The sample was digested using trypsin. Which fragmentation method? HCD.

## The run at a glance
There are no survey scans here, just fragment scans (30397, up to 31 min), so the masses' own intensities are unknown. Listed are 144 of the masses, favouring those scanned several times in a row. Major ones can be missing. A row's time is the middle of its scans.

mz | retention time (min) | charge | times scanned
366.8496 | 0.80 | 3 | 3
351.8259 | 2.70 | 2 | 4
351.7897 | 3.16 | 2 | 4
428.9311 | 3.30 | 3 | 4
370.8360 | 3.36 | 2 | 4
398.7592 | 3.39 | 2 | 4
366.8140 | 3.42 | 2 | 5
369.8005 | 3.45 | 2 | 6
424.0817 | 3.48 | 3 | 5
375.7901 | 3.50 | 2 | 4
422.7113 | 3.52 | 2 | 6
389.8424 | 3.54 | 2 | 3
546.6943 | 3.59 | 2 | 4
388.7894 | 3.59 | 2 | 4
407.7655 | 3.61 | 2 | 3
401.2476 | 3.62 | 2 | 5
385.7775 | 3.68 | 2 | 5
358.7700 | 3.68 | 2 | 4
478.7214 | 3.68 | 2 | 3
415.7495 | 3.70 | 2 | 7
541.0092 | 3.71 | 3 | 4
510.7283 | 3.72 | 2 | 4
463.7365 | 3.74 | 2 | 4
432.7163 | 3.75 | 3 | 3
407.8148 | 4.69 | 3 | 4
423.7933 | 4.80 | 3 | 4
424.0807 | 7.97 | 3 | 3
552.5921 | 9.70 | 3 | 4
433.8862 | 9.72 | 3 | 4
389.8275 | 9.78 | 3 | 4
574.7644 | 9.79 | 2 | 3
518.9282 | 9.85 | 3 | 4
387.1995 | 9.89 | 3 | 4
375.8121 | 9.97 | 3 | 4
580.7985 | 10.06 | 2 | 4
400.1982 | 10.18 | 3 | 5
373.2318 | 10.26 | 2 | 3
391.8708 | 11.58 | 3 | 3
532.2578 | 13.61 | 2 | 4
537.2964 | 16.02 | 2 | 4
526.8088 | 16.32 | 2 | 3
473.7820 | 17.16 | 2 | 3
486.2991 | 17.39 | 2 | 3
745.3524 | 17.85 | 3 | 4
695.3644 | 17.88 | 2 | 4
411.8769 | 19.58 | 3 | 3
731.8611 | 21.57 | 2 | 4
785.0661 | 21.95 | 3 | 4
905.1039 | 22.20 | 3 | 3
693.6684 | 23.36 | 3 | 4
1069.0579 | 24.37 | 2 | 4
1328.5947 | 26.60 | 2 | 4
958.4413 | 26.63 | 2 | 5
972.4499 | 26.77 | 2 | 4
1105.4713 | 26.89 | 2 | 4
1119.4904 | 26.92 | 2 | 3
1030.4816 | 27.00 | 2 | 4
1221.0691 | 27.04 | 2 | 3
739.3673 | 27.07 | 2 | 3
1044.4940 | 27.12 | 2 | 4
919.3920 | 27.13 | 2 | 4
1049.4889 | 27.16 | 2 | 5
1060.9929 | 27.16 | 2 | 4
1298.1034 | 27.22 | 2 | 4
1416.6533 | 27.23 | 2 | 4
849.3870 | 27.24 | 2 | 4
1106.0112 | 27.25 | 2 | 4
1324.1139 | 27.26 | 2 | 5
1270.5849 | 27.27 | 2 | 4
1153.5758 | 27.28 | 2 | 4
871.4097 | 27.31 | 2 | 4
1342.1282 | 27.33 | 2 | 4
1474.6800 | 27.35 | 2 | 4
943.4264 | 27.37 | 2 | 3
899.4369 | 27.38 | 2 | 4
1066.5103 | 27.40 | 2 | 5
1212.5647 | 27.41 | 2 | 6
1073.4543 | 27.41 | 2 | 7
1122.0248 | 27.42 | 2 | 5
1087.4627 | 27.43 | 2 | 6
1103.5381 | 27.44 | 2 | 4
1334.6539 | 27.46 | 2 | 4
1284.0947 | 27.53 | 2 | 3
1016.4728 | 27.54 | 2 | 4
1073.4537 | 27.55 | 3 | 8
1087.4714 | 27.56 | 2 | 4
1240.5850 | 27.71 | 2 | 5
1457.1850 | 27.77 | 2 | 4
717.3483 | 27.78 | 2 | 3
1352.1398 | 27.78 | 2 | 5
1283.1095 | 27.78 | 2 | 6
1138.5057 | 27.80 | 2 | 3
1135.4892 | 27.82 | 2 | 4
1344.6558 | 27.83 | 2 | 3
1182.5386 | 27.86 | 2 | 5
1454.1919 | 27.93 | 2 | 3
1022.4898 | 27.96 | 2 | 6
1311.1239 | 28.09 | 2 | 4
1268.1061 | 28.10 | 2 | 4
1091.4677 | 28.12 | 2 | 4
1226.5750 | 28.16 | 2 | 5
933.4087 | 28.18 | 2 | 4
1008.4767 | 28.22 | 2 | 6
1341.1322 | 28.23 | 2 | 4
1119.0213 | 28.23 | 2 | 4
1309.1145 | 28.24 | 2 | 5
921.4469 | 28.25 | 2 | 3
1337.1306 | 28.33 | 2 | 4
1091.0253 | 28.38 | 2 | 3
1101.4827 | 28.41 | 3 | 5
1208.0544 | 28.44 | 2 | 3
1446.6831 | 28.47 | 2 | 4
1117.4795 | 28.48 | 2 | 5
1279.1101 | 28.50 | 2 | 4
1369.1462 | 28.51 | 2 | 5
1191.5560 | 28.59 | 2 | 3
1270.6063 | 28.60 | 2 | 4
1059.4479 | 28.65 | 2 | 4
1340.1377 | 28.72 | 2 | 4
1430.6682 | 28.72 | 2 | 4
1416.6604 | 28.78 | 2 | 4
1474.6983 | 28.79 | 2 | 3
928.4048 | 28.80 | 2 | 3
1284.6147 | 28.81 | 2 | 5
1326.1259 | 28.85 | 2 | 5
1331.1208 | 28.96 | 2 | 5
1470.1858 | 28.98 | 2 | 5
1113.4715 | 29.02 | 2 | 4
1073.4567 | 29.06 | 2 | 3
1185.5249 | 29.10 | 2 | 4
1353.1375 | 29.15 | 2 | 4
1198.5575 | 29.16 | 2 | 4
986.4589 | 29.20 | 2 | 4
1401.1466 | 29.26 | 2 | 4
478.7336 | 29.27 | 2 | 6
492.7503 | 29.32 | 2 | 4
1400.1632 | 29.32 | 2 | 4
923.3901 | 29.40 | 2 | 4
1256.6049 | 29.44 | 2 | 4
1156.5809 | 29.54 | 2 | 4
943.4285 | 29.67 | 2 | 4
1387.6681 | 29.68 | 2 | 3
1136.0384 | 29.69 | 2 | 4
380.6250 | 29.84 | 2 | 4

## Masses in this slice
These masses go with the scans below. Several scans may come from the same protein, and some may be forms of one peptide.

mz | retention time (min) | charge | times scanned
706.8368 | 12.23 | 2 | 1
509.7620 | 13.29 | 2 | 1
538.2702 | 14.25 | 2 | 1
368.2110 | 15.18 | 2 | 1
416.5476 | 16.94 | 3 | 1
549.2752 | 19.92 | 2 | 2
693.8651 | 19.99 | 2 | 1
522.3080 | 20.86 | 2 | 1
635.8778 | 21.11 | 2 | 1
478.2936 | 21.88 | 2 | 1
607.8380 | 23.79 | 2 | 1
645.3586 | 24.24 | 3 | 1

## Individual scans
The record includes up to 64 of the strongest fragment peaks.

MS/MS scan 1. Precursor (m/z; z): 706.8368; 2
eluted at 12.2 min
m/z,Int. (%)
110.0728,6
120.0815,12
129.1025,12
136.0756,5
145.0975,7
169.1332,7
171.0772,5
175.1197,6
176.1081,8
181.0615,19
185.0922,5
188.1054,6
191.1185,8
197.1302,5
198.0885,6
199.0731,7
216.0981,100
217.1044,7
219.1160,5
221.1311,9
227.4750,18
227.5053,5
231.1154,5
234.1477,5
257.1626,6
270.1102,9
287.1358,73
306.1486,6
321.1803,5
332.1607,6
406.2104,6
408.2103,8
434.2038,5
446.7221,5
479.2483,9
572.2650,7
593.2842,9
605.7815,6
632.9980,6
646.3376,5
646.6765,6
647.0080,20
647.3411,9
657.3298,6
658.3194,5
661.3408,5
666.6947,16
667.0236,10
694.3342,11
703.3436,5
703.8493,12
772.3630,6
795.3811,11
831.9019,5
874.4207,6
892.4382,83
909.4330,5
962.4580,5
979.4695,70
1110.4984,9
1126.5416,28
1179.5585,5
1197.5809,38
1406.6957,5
Likeliest peptide: SQAFSPTTNASSSK 0.99
Fragment matches: 234.15 (y2); 321.18 (y3); 408.21 (y4); 479.25 (y5); 593.28 (y6); 694.33 (y7); 795.38 (y8); 892.44 (y9); 446.72 (y9++); 979.47 (y10); 1126.54 (y11); 1197.58 (y12); 216.10 (b2); 287.14 (b3); 434.20 (b4); 129.10 (y1-H2O); 874.42 (y9-H2O); 962.46 (y10-NH3); 1179.56 (y12-H2O); 198.09 (b2-H2O); 199.07 (b2-NH3); 270.11 (b3-NH3); 188.11 (a2); 406.21 (a4); 185.09 (int(SP)); 332.16 (int(FSP)); 572.27 (int(PTTNAS)); 120.08 (imm F)

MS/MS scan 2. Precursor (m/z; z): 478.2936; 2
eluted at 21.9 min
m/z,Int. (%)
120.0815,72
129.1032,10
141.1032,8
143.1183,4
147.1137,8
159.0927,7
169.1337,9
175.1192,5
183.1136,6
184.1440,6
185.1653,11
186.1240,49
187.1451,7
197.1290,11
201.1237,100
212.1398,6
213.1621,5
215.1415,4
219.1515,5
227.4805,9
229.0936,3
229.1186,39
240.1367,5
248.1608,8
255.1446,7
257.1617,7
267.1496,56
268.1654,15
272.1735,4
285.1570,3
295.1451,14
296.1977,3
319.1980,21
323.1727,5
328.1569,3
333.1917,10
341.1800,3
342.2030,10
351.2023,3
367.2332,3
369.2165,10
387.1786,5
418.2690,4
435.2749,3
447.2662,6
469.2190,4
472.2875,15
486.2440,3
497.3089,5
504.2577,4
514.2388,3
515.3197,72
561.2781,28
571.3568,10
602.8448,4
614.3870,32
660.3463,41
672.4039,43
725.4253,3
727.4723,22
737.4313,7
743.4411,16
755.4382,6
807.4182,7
Likeliest peptide: DLIVPVATK 0.99
Fragment matches: 147.11 (y1); 248.16 (y2); 319.20 (y3); 418.27 (y4); 515.32 (y5); 614.39 (y6); 727.47 (y7); 229.12 (b2); 342.20 (b3); 129.10 (y1-H2O); 497.31 (y5-H2O); 201.12 (a2); 268.17 (int(PVA)); 296.20 (int(VPV)); 367.23 (int(VPVA)); 369.22 (int(PVAT))

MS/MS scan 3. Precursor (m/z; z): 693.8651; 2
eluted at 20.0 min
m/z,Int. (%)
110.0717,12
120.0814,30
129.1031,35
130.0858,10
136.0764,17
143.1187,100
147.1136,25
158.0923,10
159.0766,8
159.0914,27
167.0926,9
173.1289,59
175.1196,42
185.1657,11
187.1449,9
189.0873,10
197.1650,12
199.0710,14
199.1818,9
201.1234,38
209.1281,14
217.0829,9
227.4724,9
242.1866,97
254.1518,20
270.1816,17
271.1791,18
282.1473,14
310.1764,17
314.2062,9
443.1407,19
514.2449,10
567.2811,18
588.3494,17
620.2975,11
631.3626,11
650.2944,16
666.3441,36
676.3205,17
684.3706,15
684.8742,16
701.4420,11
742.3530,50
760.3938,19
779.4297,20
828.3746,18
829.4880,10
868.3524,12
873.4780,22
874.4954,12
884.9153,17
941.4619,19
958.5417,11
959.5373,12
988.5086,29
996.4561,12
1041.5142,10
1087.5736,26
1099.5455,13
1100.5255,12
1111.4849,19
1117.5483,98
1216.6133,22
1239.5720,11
Likeliest peptide: [Carbamyl]-LLEDLENTQLR 0.60; else other 0.40
Fragment matches: 175.12 (y1); 631.36 (y5); 760.39 (y6); 873.48 (y7); 988.51 (y8); 1117.55 (y9); 270.18 (b2); 514.24 (b4); 158.09 (y1-NH3); 271.18 (y2-NH3); 1100.53 (y9-NH3); 129.10 (a1); 242.19 (a2)

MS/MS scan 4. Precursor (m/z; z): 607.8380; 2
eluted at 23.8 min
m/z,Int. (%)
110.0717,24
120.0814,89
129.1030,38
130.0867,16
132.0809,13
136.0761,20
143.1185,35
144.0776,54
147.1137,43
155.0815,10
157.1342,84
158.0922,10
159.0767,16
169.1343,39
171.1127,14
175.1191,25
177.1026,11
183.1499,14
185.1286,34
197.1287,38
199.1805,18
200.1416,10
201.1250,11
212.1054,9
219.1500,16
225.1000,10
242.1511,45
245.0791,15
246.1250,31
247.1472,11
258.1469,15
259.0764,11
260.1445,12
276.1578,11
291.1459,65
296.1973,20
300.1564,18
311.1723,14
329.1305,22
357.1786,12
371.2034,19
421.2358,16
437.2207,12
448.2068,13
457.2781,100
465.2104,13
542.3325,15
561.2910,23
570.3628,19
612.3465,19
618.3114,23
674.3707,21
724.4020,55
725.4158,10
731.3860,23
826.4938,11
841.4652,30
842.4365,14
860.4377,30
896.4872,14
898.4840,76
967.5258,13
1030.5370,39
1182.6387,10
Likeliest peptide: ALGLELGLD[Carbamidomethyl]EK 0.75; else other 0.25
Fragment matches: 147.11 (y1); 276.16 (y2); 448.21 (y3); 561.29 (y4); 618.31 (y5); 731.39 (y6); 860.44 (y7); 1030.54 (y9); 185.13 (b2); 242.15 (b3); 129.10 (y1-H2O); 130.09 (y1-NH3); 258.15 (y2-H2O); 842.44 (y7-H2O); 157.13 (a2); 300.16 (int(GLE))

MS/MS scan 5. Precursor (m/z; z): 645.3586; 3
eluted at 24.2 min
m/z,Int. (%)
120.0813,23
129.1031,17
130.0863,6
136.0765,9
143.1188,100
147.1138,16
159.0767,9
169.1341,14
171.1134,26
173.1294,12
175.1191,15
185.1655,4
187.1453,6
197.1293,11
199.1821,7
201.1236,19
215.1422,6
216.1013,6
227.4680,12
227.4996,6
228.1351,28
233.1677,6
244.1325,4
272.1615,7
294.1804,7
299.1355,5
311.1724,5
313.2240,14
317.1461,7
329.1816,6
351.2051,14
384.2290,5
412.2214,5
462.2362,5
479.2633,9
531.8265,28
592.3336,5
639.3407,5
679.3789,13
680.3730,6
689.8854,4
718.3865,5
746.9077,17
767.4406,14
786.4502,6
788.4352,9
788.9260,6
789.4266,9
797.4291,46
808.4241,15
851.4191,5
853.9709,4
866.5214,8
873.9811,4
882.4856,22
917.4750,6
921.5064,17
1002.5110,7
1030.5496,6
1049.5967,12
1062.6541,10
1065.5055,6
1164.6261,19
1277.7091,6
Likeliest peptide: GLGITGGTIDKLESIQGFK 0.99
Fragment matches: 147.11 (y1); 294.18 (y2); 351.21 (y3); 479.26 (y4); 679.38 (y6); 808.42 (y7); 921.51 (y8); 1049.60 (y9); 1164.63 (y10); 1277.71 (y11); 689.89 (y12++); 718.39 (y13++); 746.91 (y14++); 797.43 (y15++); 853.97 (y16++); 882.49 (y17++); 171.11 (b2); 228.14 (b3); 129.10 (y1-H2O); 130.09 (y1-NH3); 462.24 (y4-NH3); 788.44 (y15-H2O++); 788.93 (y15-NH3++); 873.98 (y17-NH3++); 639.34 (b8-H2O); 143.12 (a2); 159.08 (int(TG)); 173.13 (int(SI-CO)); 201.12 (int(SI)); 272.16 (int(GIT)); 311.17 (int(SIQ-H2O)); 317.15 (int(TGGT)); 329.18 (int(SIQ)); 120.08 (imm F); 789.43 (y15-NH3++ iso1)

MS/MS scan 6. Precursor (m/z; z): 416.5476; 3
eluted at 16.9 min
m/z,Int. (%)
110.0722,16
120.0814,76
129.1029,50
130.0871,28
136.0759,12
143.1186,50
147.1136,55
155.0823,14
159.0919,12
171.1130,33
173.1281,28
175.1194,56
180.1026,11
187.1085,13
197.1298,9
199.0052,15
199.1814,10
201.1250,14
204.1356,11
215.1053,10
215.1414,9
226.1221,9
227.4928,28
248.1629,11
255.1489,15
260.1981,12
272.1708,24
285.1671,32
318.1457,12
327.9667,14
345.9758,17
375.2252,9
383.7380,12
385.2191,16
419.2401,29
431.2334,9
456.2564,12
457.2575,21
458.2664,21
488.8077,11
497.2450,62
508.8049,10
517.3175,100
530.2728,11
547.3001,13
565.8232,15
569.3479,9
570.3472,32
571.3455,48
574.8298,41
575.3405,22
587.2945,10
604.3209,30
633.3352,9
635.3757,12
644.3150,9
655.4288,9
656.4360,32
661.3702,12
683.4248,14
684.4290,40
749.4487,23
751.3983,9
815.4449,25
Likeliest peptide: RQPDFGQFPR 0.99
Fragment matches: 175.12 (y1); 272.17 (y2); 419.24 (y3); 547.30 (y4); 604.32 (y5); 751.40 (y6); 285.17 (b2); 497.25 (b4); 644.32 (b5); 255.15 (y2-NH3); 530.27 (y4-NH3); 587.29 (y5-NH3); 120.08 (imm F)

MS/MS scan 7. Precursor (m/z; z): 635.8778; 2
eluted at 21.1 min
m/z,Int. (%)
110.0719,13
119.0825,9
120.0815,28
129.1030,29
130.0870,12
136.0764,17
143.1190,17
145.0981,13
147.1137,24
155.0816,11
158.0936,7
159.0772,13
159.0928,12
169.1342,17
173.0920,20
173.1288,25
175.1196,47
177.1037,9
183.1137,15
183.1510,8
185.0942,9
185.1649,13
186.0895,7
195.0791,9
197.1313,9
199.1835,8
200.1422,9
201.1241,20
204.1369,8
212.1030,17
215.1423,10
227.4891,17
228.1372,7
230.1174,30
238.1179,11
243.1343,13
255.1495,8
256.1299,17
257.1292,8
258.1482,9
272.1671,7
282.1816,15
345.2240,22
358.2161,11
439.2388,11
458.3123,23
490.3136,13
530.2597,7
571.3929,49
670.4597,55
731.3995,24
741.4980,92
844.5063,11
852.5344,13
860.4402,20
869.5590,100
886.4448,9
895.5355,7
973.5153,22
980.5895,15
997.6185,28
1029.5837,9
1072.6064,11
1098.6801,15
Likeliest peptide: ATTQQAVILAVR 0.99
Fragment matches: 175.12 (y1); 345.22 (y3); 458.31 (y4); 571.39 (y5); 670.46 (y6); 741.50 (y7); 869.56 (y8); 997.62 (y9); 1098.68 (y10); 173.09 (b2); 530.26 (b5); 158.09 (y1-NH3); 852.53 (y8-NH3); 980.59 (y9-NH3); 155.08 (b2-H2O); 256.13 (b3-H2O); 145.10 (a2)

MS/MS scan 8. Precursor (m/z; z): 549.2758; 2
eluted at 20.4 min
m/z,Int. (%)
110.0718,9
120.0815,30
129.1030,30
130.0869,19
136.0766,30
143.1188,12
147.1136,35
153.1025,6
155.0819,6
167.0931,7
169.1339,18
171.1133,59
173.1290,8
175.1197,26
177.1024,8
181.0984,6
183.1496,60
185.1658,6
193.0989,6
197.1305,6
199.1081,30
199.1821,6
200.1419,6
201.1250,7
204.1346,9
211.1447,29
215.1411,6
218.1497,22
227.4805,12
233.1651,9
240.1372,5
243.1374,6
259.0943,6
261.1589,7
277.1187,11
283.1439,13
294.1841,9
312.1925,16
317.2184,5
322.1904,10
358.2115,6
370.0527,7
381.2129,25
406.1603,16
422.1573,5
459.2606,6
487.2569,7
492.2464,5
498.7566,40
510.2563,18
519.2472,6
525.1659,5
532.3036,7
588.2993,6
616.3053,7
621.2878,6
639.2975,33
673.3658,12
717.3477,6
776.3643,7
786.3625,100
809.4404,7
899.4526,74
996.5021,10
Likeliest peptide: TPLFEEYAK 0.99
Fragment matches: 147.11 (y1); 218.15 (y2); 381.21 (y3); 510.26 (y4); 639.30 (y5); 786.36 (y6); 899.45 (y7); 996.50 (y8); 498.76 (y8++); 199.11 (b2); 312.19 (b3); 459.26 (b4); 588.30 (b5); 717.35 (b6); 129.10 (y1-H2O); 130.09 (y1-NH3); 201.13 (y2-NH3); 492.25 (y4-H2O); 621.29 (y5-H2O); 181.10 (b2-H2O); 294.18 (b3-H2O); 171.11 (a2); 183.15 (int(PL-CO)); 211.14 (int(PL)); 233.17 (int(LF-CO)); 259.09 (int(EE)); 261.16 (int(LF)); 277.12 (int(FE)); 358.21 (int(PLF)); 406.16 (int(FEE)); 422.16 (int(EEY)); 487.26 (int(PLFE)); 519.25 (int(LFEE)); 120.08 (imm F); 136.08 (imm Y)

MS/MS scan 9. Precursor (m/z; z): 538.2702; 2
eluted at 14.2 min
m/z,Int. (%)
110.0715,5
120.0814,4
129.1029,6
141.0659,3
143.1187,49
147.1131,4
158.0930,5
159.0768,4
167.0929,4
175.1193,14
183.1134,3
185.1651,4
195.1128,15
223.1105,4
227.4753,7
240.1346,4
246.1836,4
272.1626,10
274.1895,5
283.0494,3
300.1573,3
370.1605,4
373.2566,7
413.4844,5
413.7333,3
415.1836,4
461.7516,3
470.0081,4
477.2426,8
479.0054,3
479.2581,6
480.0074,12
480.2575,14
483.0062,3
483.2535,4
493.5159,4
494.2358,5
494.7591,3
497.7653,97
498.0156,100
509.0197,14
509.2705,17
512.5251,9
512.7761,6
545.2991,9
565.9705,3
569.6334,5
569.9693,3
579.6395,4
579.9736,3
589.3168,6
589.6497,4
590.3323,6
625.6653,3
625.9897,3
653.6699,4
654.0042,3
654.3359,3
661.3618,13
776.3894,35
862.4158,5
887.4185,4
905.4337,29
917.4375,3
Likeliest peptide: [Carbamidomethyl]-IEDALNSTR 0.85; else other 0.15
Fragment matches: 175.12 (y1); 477.24 (y4); 590.33 (y5); 661.36 (y6); 776.39 (y7); 905.43 (y8); 300.16 (b2); 415.18 (b3); 158.09 (y1-NH3); 887.42 (y8-H2O); 143.12 (a1); 272.16 (a2)

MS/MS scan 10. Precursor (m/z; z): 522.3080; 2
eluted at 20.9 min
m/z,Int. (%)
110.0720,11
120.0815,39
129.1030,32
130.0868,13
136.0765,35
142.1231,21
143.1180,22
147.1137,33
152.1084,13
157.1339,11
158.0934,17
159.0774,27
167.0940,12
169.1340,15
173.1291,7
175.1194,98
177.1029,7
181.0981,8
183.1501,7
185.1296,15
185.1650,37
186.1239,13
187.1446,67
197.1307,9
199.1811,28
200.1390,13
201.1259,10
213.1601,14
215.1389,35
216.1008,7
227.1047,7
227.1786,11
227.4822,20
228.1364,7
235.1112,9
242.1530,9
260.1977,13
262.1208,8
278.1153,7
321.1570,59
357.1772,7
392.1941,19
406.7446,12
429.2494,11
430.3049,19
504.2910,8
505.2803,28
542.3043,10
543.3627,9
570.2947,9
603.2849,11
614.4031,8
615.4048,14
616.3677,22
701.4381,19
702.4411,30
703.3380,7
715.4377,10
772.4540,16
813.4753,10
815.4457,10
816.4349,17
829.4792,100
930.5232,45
Likeliest peptide: LTGGVE[Carbamidomethyl]GLLK 0.75; else other 0.25
Fragment matches: 147.11 (y1); 260.20 (y2); 430.30 (y4); 616.37 (y5); 715.44 (y6); 772.45 (y7); 829.48 (y8); 930.52 (y9); 215.14 (b2); 129.10 (y1-H2O); 130.09 (y1-NH3); 197.13 (b2-H2O); 187.14 (a2); 357.18 (int(E[Carbamidomethyl]GL))

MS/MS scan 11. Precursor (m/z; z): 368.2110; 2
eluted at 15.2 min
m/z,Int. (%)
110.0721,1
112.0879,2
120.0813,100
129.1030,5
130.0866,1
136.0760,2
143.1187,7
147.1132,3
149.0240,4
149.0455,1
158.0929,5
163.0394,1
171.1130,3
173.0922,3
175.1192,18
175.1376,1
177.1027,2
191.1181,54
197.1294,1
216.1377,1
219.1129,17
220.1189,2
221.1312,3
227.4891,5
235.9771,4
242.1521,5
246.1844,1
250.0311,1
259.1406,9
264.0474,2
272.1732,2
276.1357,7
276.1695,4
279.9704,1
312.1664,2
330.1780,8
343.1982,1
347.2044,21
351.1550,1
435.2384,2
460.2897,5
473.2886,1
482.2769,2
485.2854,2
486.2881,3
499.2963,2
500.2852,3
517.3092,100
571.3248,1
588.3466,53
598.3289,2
Likeliest peptide: FAGIATR 0.98
Fragment matches: 175.12 (y1); 276.17 (y2); 347.20 (y3); 460.29 (y4); 517.31 (y5); 588.35 (y6); 219.11 (b2); 276.14 (b3); 158.09 (y1-NH3); 259.14 (y2-NH3); 330.18 (y3-NH3); 499.30 (y5-H2O); 500.29 (y5-NH3); 571.32 (y6-NH3); 191.12 (a2); 143.12 (int(GI-CO)); 171.11 (int(GI)); 173.09 (int(AT)); 242.15 (int(AGI)); 343.20 (int(GIAT)); 112.09 (imm R-NH3); 120.08 (imm F); 220.12 (b2 iso1)

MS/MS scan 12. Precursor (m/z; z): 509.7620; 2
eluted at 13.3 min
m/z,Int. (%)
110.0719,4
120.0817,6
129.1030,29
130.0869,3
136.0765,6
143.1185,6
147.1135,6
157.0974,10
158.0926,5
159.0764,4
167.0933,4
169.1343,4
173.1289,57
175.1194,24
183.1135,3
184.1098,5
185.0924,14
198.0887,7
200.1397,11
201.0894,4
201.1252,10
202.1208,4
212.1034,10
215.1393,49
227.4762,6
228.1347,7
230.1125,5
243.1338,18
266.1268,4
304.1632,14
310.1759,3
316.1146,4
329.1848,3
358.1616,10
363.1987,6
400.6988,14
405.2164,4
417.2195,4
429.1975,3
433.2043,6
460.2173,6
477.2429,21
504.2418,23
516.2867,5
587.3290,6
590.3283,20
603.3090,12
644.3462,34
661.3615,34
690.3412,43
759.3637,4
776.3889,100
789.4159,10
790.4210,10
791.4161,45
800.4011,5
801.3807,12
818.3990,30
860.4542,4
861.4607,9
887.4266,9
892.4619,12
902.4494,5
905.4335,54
Compared with scan 9, the neutral mass is about 57.02 Da lighter. Recurring here: scan 9's y1, y4, y5, y6, y7 and y8. Moved by the same mass: that scan's b2 to 243.13, b3 to 358.16.
Likeliest peptide: IEDALNSTR 0.99
Fragment matches: 175.12 (y1); 363.20 (y3); 477.24 (y4); 590.33 (y5); 661.36 (y6); 776.39 (y7); 905.43 (y8); 243.13 (b2); 358.16 (b3); 429.20 (b4); 158.09 (y1-NH3); 460.22 (y4-NH3); 759.36 (y7-NH3); 887.43 (y8-H2O); 215.14 (a2); 200.14 (int(LN-CO)); 228.13 (int(LN)); 316.11 (int(EDA))

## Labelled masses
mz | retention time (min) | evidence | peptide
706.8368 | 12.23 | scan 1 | SQAFSPTTNASSSK
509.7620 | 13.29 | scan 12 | IEDALNSTR
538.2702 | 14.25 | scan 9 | [Carbamidomethyl]-IEDALNSTR
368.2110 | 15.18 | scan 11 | FAGIATR
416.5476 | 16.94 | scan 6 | RQPDFGQFPR
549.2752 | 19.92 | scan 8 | TPLFEEYAK
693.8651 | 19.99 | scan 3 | [Carbamyl]-LLEDLENTQLR (uncertain)
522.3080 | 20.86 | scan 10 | LTGGVE[Carbamidomethyl]GLLK (uncertain)
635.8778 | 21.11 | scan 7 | ATTQQAVILAVR
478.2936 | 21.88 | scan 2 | DLIVPVATK
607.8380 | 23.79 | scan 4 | ALGLELGLD[Carbamidomethyl]EK (uncertain)
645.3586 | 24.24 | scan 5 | GLGITGGTIDKLESIQGFK